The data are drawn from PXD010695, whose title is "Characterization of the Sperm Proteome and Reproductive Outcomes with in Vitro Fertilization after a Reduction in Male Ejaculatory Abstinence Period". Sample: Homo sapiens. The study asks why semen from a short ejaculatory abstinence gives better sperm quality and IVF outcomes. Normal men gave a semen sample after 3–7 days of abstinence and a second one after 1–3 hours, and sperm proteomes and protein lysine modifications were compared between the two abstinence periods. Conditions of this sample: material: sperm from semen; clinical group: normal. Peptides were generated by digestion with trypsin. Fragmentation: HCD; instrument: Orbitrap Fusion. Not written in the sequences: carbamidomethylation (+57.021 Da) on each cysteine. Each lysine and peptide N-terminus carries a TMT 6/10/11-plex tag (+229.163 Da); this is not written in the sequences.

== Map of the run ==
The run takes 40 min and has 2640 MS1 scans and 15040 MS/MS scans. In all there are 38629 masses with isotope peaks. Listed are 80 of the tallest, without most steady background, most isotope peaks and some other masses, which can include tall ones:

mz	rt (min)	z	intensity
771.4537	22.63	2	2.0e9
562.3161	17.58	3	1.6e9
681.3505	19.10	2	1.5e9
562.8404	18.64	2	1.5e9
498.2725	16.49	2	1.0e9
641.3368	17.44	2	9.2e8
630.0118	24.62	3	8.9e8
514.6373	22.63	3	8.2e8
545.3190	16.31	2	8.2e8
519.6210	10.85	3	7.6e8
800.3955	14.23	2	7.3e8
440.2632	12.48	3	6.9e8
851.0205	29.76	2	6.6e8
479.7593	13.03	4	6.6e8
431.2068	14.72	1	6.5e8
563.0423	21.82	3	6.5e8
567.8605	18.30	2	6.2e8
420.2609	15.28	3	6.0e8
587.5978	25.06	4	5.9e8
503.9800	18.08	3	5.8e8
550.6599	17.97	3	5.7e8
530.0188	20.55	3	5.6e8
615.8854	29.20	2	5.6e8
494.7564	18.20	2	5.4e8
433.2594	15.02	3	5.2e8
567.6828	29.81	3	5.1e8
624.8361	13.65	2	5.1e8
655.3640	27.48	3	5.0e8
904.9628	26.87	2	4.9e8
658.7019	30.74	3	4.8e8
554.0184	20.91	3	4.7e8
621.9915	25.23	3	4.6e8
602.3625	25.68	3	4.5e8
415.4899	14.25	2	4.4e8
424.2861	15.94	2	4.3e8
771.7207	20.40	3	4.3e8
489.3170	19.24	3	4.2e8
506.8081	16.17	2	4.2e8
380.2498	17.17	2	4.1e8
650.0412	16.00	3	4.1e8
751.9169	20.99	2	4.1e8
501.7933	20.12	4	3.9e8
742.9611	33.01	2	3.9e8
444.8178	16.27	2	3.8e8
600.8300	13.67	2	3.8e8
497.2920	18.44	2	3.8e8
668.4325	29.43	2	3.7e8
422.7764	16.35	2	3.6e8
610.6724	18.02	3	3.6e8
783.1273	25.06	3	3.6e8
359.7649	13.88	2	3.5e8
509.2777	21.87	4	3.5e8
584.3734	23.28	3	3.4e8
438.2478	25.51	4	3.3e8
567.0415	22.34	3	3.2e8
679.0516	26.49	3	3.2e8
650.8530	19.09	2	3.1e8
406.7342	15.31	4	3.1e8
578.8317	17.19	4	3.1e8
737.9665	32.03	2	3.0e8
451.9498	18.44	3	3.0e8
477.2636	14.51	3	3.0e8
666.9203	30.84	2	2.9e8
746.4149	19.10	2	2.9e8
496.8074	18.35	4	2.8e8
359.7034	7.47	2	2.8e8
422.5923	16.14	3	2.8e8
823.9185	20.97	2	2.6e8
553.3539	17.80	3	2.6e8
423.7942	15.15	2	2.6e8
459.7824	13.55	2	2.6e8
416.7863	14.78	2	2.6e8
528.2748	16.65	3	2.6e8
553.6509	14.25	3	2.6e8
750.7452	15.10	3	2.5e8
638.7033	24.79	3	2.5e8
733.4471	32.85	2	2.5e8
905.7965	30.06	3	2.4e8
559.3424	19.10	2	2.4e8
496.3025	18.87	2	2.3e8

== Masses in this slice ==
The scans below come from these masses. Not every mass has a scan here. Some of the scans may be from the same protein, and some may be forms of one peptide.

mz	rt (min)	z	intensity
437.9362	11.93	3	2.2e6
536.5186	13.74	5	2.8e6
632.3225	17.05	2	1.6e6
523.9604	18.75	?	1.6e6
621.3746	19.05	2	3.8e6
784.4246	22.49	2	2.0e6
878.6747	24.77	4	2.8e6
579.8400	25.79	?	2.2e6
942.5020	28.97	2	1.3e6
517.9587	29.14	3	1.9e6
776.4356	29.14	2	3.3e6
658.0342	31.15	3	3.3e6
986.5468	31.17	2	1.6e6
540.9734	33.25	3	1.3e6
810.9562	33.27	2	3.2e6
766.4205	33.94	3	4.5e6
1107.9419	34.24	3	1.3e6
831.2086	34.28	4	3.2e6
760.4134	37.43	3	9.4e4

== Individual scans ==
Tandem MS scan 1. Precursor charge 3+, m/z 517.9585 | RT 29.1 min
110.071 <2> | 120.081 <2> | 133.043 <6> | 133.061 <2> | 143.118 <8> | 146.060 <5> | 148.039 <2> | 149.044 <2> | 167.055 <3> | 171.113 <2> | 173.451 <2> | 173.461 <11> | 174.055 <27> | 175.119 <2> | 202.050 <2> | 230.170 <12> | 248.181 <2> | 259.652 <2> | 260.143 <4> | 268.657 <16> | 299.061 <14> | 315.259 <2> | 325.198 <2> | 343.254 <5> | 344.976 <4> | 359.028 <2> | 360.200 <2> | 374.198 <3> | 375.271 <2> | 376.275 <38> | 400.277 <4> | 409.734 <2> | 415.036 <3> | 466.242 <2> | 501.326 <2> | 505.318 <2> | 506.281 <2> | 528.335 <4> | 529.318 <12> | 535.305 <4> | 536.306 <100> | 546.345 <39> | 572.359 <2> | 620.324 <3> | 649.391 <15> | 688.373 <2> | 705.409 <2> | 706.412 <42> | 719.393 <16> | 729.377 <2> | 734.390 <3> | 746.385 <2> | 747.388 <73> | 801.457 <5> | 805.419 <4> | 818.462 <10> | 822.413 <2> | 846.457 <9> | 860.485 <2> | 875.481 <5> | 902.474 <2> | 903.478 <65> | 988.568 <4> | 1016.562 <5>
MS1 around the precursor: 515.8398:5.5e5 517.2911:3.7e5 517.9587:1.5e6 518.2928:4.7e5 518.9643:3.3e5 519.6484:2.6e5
Ions assigned:
- y1, 376.275
- y2, 536.306
- y2++, 268.657
- y3, 649.391
- y3++, 325.198
- y4, 706.412
- b1, 343.254
- b2, 400.277
- b3, 529.318
- b4, 747.388
- b5, 846.457
- b6, 903.478
- b7, 1016.562
- y2-NH3++, 260.143
- b4-H2O, 729.377
- a1, 315.259
- a3, 501.326
- a4, 719.393
- a5, 818.462
- a6, 875.481
- a7, 988.568
- int(GL-CO), 143.118
- int(GL), 171.113
- imm(C(cam)), 133.043
- whole tag, 230.170
Top candidate: LGEW(diox)VGLCK - good
Source protein: Small ribosomal subunit protein eS12 (RPS12, P25398)

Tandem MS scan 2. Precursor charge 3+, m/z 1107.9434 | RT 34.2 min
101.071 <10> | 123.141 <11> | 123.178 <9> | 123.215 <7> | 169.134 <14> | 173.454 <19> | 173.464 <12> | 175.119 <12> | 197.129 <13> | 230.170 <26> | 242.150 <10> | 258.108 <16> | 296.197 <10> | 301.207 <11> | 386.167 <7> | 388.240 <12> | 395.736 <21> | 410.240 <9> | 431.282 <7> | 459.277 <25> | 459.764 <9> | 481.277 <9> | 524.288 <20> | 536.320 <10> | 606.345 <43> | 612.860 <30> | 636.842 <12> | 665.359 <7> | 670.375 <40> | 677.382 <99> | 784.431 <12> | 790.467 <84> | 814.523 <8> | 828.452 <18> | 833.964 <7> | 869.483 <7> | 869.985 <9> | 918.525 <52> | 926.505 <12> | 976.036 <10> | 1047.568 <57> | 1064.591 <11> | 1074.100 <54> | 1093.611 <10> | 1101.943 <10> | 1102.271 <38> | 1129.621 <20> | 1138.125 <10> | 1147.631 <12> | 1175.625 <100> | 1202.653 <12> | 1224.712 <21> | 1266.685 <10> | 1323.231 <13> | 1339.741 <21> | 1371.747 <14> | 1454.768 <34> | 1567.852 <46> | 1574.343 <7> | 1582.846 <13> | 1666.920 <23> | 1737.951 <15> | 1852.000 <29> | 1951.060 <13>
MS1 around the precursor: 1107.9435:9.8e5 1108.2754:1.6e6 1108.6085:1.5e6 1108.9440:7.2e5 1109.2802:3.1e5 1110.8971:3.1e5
Ions assigned:
- y1, 175.119
- y4, 536.320
- y5, 665.359
- y8, 1224.712
- y8++, 612.860
- y9, 1339.741
- y9++, 670.375
- y10, 1454.768
- y11, 1567.852
- y11++, 784.431
- y12, 1666.920
- y12++, 833.964
- y13, 1737.951
- y13++, 869.483
- y14, 1852.000
- y14++, 926.505
- y15, 1951.060
- y15++, 976.036
- y17++, 1074.100
- y18++, 1138.125
- y19++, 1202.653
- y20++, 1266.685
- y21++, 1323.231
- b1, 301.207
- b2, 388.240
- b3, 459.277
- b4, 606.345
- b5, 677.382
- b6, 790.467
- b7, 918.525
- b8, 1047.568
- b9, 1175.625
- b11, 1371.747
- b25++, 1574.343
- y18-NH3++, 1129.621
- a3, 431.282
- a9, 1147.631
- prec-H2O+++, 1101.943
- prec-NH3+++, 1102.271
- int(PV-CO), 169.134
- int(PV), 197.129
- int(LQ), 242.150
- int(QE), 258.108
- int(PVV), 296.197
- int(QEQ), 386.167
- int(PVVN), 410.240
- int(PVVNA), 481.277
- imm(Q), 101.071
- whole tag, 230.170
- y13++ iso1, 869.985
Top candidate: ASAFALQEQPVVNAVIDDTTKEVVYR - firm
Source protein: Dihydrolipoyllysine-residue succinyltransferase component of 2-oxoglutarate dehydrogenase complex, mitochondrial (DLST, P36957)

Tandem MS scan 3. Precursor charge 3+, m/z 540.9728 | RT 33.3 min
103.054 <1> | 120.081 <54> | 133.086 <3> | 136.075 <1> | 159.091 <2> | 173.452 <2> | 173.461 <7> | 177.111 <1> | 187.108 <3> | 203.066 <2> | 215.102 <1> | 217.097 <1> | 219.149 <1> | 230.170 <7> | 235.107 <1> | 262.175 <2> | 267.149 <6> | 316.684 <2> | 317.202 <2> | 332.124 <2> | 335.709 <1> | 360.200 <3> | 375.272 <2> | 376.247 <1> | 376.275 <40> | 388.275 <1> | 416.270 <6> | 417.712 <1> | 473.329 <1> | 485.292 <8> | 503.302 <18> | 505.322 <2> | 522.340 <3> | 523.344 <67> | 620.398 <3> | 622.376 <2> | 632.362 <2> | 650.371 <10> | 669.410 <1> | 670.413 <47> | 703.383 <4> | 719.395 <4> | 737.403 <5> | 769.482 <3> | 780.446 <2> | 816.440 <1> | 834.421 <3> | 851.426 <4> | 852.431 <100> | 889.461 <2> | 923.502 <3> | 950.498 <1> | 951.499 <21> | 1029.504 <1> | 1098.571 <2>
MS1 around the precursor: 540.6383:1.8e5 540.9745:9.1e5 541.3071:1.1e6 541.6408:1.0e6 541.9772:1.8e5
Ions assigned:
- y1, 376.275
- y2, 523.344
- y2++, 262.175
- y3, 670.413
- y3++, 335.709
- y4, 769.482
- b1, 317.202
- b2, 416.270
- b3, 503.302
- b4, 650.371
- b5, 737.403
- b6, 852.431
- b7, 951.499
- b8, 1098.571
- b3-H2O, 485.292
- b4-H2O, 632.362
- b5-H2O, 719.395
- b6-H2O, 834.421
- a2, 388.275
- a4, 622.376
- a7, 923.502
- int(VS), 187.108
- int(SD), 203.066
- int(DV), 215.102
- int(SF-H2O), 217.097
- int(SF), 235.107
- imm(F), 120.081
- whole tag, 230.170
Top candidate: SVSFSDVFFK - firm
Source protein: NADH dehydrogenase [ubiquinone] 1 beta subcomplex subunit 3 (NDUFB3, O43676)

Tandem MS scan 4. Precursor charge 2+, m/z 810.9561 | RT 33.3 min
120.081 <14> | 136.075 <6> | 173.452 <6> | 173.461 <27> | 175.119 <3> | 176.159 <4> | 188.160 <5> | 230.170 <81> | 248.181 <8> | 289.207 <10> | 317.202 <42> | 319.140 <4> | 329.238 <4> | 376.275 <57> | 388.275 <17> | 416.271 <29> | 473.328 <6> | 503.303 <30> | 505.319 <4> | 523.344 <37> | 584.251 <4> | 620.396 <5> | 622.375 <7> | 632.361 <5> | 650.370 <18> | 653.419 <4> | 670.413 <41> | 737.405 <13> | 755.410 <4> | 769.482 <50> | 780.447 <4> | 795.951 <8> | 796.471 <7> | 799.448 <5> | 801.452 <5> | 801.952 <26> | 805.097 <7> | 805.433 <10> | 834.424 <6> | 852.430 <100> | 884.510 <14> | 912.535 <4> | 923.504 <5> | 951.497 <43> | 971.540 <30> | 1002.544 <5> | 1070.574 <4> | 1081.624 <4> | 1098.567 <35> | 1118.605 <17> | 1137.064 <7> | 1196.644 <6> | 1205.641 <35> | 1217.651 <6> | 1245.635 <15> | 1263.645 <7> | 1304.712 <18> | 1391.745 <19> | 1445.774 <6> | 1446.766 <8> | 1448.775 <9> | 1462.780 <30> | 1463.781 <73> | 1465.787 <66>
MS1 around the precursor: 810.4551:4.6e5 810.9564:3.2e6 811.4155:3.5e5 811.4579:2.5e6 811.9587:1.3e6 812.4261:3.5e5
The same neutral mass as scan 3, at another charge and at about the same time. The peaks in common include scan 3's b5, b6, b7, b8, y1, y2, y3 and y4.
Ions assigned:
- y1, 376.275
- y2, 523.344
- y3, 670.413
- y4, 769.482
- y5, 884.510
- y6, 971.540
- y7, 1118.605
- y8, 1205.641
- y9, 1304.712
- b1, 317.202
- b2, 416.271
- b3, 503.303
- b4, 650.370
- b5, 737.405
- b6, 852.430
- b7, 951.497
- b8, 1098.567
- b9, 1245.635
- b4-H2O, 632.361
- b6-H2O, 834.424
- a1, 289.207
- a2, 388.275
- a4, 622.375
- a7, 923.504
- a8, 1070.574
- prec-H2O++, 801.952
- imm(F), 120.081
- whole tag, 230.170
Top candidate: SVSFSDVFFK - firm
Source protein: NADH dehydrogenase [ubiquinone] 1 beta subcomplex subunit 3 (NDUFB3, O43676)

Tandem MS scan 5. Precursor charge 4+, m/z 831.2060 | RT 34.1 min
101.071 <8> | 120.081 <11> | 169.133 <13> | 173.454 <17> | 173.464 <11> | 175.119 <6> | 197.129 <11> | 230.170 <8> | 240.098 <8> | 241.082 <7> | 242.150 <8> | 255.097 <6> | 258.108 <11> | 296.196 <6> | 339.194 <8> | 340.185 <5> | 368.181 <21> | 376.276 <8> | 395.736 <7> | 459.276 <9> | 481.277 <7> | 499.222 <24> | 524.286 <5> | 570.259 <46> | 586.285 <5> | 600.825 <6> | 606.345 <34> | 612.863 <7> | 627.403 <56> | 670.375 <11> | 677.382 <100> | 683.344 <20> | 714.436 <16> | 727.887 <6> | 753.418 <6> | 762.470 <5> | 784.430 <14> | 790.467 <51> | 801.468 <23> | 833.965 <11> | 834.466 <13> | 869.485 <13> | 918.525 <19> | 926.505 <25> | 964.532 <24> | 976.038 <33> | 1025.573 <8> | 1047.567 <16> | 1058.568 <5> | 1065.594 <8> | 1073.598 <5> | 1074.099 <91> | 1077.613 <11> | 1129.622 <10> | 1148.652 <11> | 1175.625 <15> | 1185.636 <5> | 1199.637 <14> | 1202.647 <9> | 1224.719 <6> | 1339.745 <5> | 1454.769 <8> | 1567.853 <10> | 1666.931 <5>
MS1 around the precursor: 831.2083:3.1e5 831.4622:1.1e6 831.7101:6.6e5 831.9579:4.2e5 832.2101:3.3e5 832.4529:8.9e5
The same neutral mass as scan 2, at another charge and at about the same time. The peaks in common include scan 2's y11++, y12, y12++, y13++, y14++, y15++, y17++ and y19++.
Ions assigned:
- y1, 175.119
- y8, 1224.719
- y8++, 612.863
- y9, 1339.745
- y9++, 670.375
- y10, 1454.769
- y10++, 727.887
- y11, 1567.853
- y11++, 784.430
- y12, 1666.931
- y12++, 833.965
- y13++, 869.485
- y14++, 926.505
- y15++, 976.038
- y16++, 1025.573
- y17++, 1074.099
- y19++, 1202.647
- b3, 459.276
- b4, 606.345
- b5, 677.382
- b6, 790.467
- b7, 918.525
- b8, 1047.567
- b9, 1175.625
- y17-NH3++, 1065.594
- y18-NH3++, 1129.622
- a6, 762.470
- int(PV-CO), 169.133
- int(PV), 197.129
- int(QE-H2O), 240.098
- int(LQ), 242.150
- int(QE), 258.108
- int(PVV), 296.196
- int(PVVNA), 481.277
- imm(Q), 101.071
- imm(F), 120.081
- whole tag, 230.170
- y12++ iso1, 834.466
Top candidate: ASAFALQEQPVVNAVIDDTTKEVVYR - firm
Source protein: Dihydrolipoyllysine-residue succinyltransferase component of 2-oxoglutarate dehydrogenase complex, mitochondrial (DLST, P36957)

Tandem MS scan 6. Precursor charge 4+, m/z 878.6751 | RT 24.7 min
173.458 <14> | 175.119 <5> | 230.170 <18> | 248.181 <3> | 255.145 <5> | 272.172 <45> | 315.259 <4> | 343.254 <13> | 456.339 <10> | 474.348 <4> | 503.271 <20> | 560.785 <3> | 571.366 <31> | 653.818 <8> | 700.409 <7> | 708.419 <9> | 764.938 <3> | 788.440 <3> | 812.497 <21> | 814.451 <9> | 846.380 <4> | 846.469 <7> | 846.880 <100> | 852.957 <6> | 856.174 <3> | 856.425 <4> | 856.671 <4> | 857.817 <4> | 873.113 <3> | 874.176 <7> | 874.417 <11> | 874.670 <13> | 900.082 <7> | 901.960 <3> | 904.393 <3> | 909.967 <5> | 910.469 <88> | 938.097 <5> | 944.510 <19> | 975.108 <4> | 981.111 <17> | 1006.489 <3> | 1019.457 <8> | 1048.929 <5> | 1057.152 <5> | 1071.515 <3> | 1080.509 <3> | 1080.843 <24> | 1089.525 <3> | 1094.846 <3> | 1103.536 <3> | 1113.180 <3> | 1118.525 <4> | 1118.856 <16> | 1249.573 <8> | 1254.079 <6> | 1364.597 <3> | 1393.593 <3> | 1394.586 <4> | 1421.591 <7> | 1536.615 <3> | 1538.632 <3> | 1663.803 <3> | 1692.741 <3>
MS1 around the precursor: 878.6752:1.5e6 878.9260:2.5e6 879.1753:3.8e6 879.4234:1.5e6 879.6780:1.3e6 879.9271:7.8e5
Ions assigned: nothing assigned
Top candidate: no confident match

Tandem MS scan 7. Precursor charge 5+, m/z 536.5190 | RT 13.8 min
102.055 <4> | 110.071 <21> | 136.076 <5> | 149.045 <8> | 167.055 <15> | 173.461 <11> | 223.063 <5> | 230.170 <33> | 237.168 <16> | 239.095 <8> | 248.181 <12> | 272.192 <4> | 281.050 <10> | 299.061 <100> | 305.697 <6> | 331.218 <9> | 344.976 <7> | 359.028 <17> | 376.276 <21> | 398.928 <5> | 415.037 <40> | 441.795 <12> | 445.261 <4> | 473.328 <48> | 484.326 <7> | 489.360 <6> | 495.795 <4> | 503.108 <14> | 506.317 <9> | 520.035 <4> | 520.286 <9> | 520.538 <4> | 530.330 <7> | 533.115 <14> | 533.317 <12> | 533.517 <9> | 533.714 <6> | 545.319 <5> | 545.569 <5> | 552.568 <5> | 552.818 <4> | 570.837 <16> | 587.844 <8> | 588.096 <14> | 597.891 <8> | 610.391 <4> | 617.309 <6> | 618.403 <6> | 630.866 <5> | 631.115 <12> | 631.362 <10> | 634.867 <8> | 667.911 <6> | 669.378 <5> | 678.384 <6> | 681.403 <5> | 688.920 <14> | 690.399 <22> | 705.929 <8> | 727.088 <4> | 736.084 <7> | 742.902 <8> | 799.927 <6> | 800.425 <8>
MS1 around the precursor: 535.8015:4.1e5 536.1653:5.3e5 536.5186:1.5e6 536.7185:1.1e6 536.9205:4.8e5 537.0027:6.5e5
Ions assigned:
- y1, 376.276
- y2, 473.328
- y2++, 237.168
- y3, 610.391
- y3++, 305.697
- y4++, 484.326
- y6++, 597.891
- y6+++, 398.928
- y8++, 705.929
- b1, 331.218
- b4++, 441.795
- b5++, 506.317
- b6++, 570.837
- b7++, 634.867
- b8++, 678.384
- b9++, 742.902
- b10++, 799.927
- b12+++, 690.399
- b13+++, 736.084
- b8-H2O++, 669.378
- prec-NH3^5, 533.115
- imm(E), 102.055
- imm(H), 110.071
- whole tag, 230.170
- prec-NH3^5 iso1, 533.317
- prec-NH3^5 iso2, 533.517
- prec-NH3^5 iso3, 533.714
- b10++ iso1, 800.425
Top candidate: TPPKEEQSENLKHPK - firm
Source protein: Protein odr-4 homolog (ODR4, Q5SWX8)

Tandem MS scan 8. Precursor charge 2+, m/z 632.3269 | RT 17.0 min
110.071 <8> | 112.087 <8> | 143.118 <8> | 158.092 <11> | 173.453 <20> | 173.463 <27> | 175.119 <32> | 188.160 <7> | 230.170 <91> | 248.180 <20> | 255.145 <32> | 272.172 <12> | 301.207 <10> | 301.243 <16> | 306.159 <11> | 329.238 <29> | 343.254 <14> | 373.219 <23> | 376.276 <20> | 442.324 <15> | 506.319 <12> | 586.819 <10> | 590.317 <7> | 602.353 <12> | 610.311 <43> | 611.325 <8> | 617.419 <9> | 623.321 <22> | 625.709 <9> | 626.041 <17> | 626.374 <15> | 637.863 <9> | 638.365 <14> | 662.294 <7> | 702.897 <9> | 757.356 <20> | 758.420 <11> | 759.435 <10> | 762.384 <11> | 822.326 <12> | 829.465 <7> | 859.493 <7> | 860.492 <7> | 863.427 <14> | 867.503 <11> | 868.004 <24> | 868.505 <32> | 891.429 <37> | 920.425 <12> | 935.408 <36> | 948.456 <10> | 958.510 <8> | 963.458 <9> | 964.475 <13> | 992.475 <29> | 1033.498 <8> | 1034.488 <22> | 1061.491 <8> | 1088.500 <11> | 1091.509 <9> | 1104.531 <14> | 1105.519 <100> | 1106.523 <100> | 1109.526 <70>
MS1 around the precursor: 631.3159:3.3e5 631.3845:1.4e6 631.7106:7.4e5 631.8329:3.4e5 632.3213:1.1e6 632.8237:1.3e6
Ions assigned:
- y1, 175.119
- y2, 272.172
- y3, 373.219
- y5, 662.294
- y6, 822.326
- y7, 935.408
- b1, 329.238
- b2, 442.324
- b3, 602.353
- b4, 762.384
- b5, 891.429
- b6, 992.475
- y1-NH3, 158.092
- y2-NH3, 255.145
- a1, 301.243
- a5, 863.427
- a6, 964.475
- prec-H2O++, 623.321
- imm(R-NH3), 112.087
- whole tag, 230.170
Top candidate: VLCCETPR - good
Source protein: Mucin-5AC (MUC5AC, P98088)

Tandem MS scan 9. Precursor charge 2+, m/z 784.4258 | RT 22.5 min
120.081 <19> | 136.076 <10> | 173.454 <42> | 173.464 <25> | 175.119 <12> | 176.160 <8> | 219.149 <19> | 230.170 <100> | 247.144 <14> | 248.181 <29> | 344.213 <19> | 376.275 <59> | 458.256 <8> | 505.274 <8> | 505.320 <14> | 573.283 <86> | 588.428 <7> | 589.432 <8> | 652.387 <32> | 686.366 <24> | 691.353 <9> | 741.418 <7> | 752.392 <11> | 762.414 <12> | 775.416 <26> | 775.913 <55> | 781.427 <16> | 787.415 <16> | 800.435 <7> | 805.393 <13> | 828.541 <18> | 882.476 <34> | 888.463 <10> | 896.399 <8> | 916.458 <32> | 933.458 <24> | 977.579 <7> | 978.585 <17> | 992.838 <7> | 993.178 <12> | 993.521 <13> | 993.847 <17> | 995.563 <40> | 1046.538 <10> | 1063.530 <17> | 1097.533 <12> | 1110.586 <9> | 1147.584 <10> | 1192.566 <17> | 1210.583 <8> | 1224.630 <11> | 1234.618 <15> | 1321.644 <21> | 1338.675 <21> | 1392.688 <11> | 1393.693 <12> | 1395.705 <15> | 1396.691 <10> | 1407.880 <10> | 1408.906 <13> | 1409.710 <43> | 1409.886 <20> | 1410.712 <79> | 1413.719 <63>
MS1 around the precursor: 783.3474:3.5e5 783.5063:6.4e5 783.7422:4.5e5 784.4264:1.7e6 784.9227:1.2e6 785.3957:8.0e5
Ions assigned:
- y1, 376.275
- y2, 505.320
- y3, 652.387
- y4, 781.427
- y5, 882.476
- y6, 995.563
- y7, 1110.586
- y8, 1224.630
- b1, 344.213
- b2, 458.256
- b3, 573.283
- b4, 686.366
- b5, 787.415
- b6, 916.458
- b7, 1063.530
- b8, 1192.566
- a6, 888.463
- prec-H2O++, 775.416
- prec-NH3++, 775.913
- imm(F), 120.081
- whole tag, 230.170
Top candidate: NNDITEFEK - firm
Source protein: COP9 signalosome complex subunit 2 (COPS2, P61201)

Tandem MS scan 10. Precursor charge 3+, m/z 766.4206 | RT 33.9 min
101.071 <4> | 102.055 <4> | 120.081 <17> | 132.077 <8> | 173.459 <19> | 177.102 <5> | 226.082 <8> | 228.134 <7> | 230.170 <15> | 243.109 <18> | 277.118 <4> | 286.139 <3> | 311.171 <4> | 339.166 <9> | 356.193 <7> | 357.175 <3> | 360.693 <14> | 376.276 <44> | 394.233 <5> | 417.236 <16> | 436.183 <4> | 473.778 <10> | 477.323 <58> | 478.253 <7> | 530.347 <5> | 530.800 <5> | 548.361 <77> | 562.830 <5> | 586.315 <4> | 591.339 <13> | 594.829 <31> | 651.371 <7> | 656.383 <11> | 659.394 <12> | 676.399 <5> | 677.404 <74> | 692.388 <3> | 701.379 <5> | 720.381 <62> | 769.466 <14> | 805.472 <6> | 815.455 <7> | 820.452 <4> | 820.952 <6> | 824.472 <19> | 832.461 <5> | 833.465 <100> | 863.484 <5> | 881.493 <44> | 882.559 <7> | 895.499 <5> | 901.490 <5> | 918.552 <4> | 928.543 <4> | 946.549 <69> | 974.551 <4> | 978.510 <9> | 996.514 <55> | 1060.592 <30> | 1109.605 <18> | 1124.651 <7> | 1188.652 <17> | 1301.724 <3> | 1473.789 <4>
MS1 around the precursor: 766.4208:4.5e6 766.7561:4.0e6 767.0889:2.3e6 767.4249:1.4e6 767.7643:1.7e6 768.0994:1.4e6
Ions assigned:
- y1, 376.276
- y2, 477.323
- y3, 548.361
- y4, 677.404
- y5, 824.472
- y6, 881.493
- y7, 996.514
- y8, 1109.605
- b2, 478.253
- b3, 591.339
- b4, 720.381
- b5, 833.465
- b6, 946.549
- b7, 1060.592
- b8, 1188.652
- b9, 1301.724
- b11, 1473.789
- y3-H2O, 530.347
- y4-H2O, 659.394
- y6-H2O, 863.484
- y7-H2O, 978.510
- b4-CH4SO, 656.383
- b5-CH4SO, 769.466
- b5-H2O, 815.455
- b6-H2O, 928.543
- b8-CH4SO, 1124.651
- a4, 692.388
- a5, 805.472
- a6, 918.552
- int(LN), 228.134
- int(NQ), 243.109
- int(FE), 277.118
- int(LDG), 286.139
- int(LNQ), 356.193
- int(QLD), 357.175
- imm(Q), 101.071
- imm(E), 102.055
- imm(F), 120.081
- whole tag, 230.170
Top candidate: TM(ox)LELLNQLDGFEATK - firm
Source protein: 26S proteasome regulatory subunit 8 (PSMC5, P62195)

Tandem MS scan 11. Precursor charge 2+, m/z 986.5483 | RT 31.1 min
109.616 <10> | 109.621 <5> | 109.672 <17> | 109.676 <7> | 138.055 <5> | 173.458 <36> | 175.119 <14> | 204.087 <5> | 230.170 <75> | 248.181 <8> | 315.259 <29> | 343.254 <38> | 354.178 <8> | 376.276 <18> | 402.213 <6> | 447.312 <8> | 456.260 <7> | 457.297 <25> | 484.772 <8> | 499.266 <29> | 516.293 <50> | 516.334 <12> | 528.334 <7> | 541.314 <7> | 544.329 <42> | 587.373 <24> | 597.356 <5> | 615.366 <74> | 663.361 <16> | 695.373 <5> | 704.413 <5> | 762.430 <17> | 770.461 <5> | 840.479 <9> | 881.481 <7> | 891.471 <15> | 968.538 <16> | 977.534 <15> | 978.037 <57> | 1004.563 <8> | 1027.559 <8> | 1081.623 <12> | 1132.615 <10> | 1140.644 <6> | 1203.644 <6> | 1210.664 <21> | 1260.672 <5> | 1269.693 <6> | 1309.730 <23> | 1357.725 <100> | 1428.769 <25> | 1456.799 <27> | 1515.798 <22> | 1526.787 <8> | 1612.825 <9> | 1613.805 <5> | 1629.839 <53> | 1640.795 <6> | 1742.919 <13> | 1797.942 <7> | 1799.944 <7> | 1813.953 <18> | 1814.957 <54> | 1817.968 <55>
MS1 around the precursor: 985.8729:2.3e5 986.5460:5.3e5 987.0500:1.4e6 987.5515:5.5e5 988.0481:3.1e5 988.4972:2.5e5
Ions assigned:
- y1, 175.119
- y4, 516.293
- y5, 663.361
- y6, 762.430
- y7, 891.471
- y8, 1004.563
- y9, 1132.615
- y10, 1260.672
- y11, 1357.725
- y12, 1428.769
- y13, 1515.798
- y14, 1629.839
- b1, 343.254
- b2, 457.297
- b3, 544.329
- b4, 615.366
- b6, 840.479
- b7, 968.538
- b8, 1081.623
- b9, 1210.664
- b10, 1309.730
- b11, 1456.799
- y3-NH3, 402.213
- y4-NH3, 499.266
- y14-NH3, 1612.825
- b4-H2O, 597.356
- a1, 315.259
- a3, 516.334
- a4, 587.373
- prec-H2O++, 977.534
- prec-NH3++, 978.037
- int(PQQ), 354.178
- int(PQQIEV), 695.373
- whole tag, 230.170
Top candidate: INSAPQQIEVFPPFR - firm
Source protein: Nuclear pore membrane glycoprotein 210 (NUP210, Q8TEM1)

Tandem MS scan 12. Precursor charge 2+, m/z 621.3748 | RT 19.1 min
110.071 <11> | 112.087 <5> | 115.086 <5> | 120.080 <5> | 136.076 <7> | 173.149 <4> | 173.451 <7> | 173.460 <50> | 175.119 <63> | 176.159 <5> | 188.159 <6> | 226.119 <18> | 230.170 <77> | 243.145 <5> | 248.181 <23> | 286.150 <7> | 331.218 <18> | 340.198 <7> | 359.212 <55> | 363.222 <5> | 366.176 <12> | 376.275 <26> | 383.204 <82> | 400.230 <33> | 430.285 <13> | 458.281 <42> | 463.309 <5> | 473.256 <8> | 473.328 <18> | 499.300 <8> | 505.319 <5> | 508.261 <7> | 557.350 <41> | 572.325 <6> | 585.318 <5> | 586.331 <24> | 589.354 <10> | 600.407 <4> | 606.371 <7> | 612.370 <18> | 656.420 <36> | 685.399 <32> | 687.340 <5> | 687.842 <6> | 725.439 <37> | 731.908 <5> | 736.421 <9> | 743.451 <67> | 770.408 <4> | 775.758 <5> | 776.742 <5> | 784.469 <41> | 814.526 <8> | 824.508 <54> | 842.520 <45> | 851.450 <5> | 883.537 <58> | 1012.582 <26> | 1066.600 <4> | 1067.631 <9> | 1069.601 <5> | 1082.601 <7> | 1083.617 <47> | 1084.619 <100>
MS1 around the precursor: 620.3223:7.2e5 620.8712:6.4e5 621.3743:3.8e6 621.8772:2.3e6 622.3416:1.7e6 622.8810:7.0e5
Ions assigned:
- y1, 175.119
- y3, 400.230
- y4, 499.300
- y5, 586.331
- y6, 685.399
- y7, 784.469
- y8, 883.537
- b1, 359.212
- b2, 458.281
- b3, 557.350
- b4, 656.420
- b5, 743.451
- b6, 842.520
- b8, 1067.631
- y2-NH3, 286.150
- y3-NH3, 383.204
- b5-H2O, 725.439
- b6-H2O, 824.508
- a1, 331.218
- a2, 430.285
- a6, 814.526
- prec-H2O++, 612.370
- int(PQ), 226.119
- imm(R-NH3), 112.087
- whole tag, 230.170
Top candidate: EVVVSVPQR - firm
Source protein: Nuclear pore membrane glycoprotein 210 (NUP210, Q8TEM1)

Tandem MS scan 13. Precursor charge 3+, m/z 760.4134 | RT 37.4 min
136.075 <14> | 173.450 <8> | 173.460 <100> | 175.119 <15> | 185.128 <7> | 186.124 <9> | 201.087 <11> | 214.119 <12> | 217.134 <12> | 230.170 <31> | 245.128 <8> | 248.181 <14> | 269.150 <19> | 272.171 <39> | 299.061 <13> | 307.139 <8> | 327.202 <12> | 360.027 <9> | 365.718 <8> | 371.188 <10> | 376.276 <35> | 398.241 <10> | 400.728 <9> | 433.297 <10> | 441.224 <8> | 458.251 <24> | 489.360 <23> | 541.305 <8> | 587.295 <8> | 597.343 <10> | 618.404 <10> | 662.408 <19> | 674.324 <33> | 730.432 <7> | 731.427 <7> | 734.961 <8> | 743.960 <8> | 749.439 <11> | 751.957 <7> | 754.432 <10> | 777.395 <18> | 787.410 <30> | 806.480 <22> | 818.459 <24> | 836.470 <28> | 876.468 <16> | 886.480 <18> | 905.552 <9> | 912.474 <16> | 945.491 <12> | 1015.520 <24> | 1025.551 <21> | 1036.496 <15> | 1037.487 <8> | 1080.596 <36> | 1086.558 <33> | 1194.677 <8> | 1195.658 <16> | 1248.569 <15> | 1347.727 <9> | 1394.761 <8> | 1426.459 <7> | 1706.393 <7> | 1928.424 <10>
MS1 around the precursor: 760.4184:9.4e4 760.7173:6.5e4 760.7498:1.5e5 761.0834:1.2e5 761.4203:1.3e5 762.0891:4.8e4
Ions assigned:
- y1, 175.119
- y3, 458.251
- y4, 587.295
- y5, 674.324
- y6, 787.410
- y7, 886.480
- y8, 1015.520
- y9, 1086.558
- b4, 662.408
- b5, 749.439
- b6, 836.470
- b8, 1080.596
- y3-NH3, 441.224
- b5-H2O, 731.427
- b6-H2O, 818.459
- imm(Y), 136.075
- whole tag, 230.170
Top candidate: YLGVSSPFLAEVLSEPWR - firm
Source protein: Carnitine O-palmitoyltransferase 1, muscle isoform (CPT1B, Q92523)

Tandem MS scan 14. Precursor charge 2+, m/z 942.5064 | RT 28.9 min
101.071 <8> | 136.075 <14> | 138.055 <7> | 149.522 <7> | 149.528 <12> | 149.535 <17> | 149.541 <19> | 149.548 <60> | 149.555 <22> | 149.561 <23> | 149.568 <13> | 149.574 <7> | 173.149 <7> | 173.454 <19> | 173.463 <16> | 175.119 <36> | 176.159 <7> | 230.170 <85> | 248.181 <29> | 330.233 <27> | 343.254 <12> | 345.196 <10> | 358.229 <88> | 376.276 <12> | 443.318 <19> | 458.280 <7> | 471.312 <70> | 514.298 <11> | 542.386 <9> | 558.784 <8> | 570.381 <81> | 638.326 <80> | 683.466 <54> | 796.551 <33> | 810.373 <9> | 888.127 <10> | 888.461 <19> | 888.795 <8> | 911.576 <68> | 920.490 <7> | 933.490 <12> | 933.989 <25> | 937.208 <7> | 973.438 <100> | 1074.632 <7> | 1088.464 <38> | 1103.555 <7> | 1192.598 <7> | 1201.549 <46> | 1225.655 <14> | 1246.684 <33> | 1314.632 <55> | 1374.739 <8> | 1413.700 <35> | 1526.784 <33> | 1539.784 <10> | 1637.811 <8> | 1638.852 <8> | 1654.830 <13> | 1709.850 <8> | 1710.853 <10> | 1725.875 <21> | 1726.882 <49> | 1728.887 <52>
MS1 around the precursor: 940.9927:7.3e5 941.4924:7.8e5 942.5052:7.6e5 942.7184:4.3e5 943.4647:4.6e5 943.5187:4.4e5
Ions assigned:
- y1, 175.119
- y5, 638.326
- y7, 810.373
- y8, 973.438
- y9, 1088.464
- y10, 1201.549
- y11, 1314.632
- y12, 1413.700
- y13, 1526.784
- b1, 358.229
- b2, 471.312
- b3, 570.381
- b4, 683.466
- b5, 796.551
- b6, 911.576
- b7, 1074.632
- b9, 1246.684
- b10, 1374.739
- b12, 1638.852
- a1, 330.233
- a2, 443.318
- a3, 542.386
- prec-NH3++, 933.989
- imm(Q), 101.071
- imm(Y), 136.075
- whole tag, 230.170
Top candidate: QLVLIDYGDQYTAR - firm
Source protein: Nucleoside diphosphate kinase homolog 7 (NME7, Q9Y5B8)

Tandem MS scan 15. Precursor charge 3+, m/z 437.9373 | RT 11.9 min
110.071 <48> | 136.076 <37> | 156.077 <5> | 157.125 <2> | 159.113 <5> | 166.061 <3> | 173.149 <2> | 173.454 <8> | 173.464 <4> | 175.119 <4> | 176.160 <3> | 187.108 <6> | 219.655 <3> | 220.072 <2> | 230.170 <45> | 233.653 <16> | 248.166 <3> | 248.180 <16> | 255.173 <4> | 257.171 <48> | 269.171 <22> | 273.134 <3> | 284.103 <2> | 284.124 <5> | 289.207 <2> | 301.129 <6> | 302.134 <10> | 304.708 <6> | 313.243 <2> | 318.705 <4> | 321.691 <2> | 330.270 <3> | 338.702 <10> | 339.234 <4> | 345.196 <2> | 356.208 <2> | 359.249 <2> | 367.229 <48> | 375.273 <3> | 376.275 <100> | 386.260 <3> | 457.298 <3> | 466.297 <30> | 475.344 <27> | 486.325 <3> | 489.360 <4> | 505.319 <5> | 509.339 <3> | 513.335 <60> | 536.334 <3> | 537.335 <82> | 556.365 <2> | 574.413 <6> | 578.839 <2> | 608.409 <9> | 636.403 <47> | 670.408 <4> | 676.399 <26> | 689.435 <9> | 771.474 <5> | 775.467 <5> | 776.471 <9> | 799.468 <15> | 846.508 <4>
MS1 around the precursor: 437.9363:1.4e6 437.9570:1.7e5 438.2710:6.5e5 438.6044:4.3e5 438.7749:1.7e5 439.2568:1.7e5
Ions assigned:
- y1, 376.275
- y2, 513.335
- y2++, 257.171
- y3, 676.399
- y3++, 338.702
- y4, 775.467
- y5, 846.508
- b1, 367.229
- b2, 466.297
- b2++, 233.653
- b3, 537.335
- b3++, 269.171
- b4, 636.403
- b4++, 318.705
- b5, 799.468
- y1-NH3, 359.249
- a1, 339.234
- a3, 509.339
- a4, 608.409
- a5, 771.474
- int(YH-CO), 273.134
- int(YH), 301.129
- imm(H), 110.071
- imm(Y), 136.076
- whole tag, 230.170
Top candidate: HVAVYHK - firm
Source protein: Carnitine O-palmitoyltransferase 1, muscle isoform (CPT1B, Q92523)

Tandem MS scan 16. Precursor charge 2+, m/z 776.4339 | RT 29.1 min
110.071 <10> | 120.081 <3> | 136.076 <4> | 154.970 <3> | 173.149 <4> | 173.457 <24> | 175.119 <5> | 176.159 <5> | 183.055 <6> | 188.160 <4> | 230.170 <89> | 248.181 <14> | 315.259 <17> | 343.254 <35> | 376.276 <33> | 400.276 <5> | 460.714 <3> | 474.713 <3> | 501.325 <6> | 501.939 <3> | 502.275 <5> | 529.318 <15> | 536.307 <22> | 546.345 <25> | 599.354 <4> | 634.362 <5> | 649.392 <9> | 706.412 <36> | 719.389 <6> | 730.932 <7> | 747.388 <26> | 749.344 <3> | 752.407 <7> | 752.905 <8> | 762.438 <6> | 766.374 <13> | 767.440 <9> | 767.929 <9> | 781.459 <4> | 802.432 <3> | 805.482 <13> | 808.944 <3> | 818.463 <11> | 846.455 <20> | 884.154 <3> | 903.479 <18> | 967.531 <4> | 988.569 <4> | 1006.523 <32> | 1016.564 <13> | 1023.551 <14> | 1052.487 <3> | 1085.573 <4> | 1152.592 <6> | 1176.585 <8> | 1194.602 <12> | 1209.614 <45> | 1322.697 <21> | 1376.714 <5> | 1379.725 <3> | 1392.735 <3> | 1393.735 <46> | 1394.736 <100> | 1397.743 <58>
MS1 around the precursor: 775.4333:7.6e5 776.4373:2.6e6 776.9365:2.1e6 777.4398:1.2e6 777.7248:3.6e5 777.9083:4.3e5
Same neutral mass as scan 1, at another charge and at about the same time. Recurring here: that scan's b4, b5, b6, b7, y1, y2, y3 and y4.
Ions assigned:
- y1, 376.276
- y2, 536.307
- y3, 649.392
- y4, 706.412
- y5, 805.482
- y6, 1023.551
- y7, 1152.592
- y8, 1209.614
- b1, 343.254
- b2, 400.276
- b3, 529.318
- b4, 747.388
- b5, 846.455
- b6, 903.479
- b7, 1016.564
- b8, 1176.585
- y6-NH3, 1006.523
- a1, 315.259
- a3, 501.325
- a4, 719.389
- a5, 818.463
- a7, 988.569
- whole tag, 230.170
Top candidate: LGEW(diox)VGLCK - good
Source protein: Small ribosomal subunit protein eS12 (RPS12, P25398)

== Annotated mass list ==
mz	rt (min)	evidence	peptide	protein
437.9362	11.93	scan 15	HVAVYHK	CPT1B
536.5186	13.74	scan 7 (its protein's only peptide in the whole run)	TPPKEEQSENLKHPK	ODR4 (rests on one peptide)
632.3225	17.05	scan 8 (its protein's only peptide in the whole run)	VLCCETPR	MUC5AC (rests on one peptide)
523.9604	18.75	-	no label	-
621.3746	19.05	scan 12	EVVVSVPQR	NUP210
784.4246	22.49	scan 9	NNDITEFEK	COPS2
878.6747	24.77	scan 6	no label	-
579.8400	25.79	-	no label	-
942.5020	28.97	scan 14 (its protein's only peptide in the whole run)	QLVLIDYGDQYTAR	NME7 (rests on one peptide)
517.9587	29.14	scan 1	LGEW(diox)VGLCK	RPS12
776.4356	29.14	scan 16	LGEW(diox)VGLCK	RPS12
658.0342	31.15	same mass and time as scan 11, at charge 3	INSAPQQIEVFPPFR	NUP210
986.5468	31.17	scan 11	INSAPQQIEVFPPFR	NUP210
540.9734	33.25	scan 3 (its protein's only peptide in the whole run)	SVSFSDVFFK	NDUFB3 (rests on one peptide)
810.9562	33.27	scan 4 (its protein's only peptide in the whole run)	SVSFSDVFFK	NDUFB3 (rests on one peptide)
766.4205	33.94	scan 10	TM(ox)LELLNQLDGFEATK	PSMC5
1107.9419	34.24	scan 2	ASAFALQEQPVVNAVIDDTTKEVVYR	DLST
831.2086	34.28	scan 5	ASAFALQEQPVVNAVIDDTTKEVVYR	DLST
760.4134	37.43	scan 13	YLGVSSPFLAEVLSEPWR	CPT1B

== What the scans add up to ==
- Scans 11 and 12: 2 peptides of Nuclear pore membrane glycoprotein 210 (NUP210, Q8TEM1). These scans cover residues 1068-1082 and 1548-1556 of its 1887 residues.
- Scans 13 and 15: 2 peptides of Carnitine O-palmitoyltransferase 1, muscle isoform (CPT1B, Q92523). These scans cover residues 334-340 and 666-683 of its 772 residues.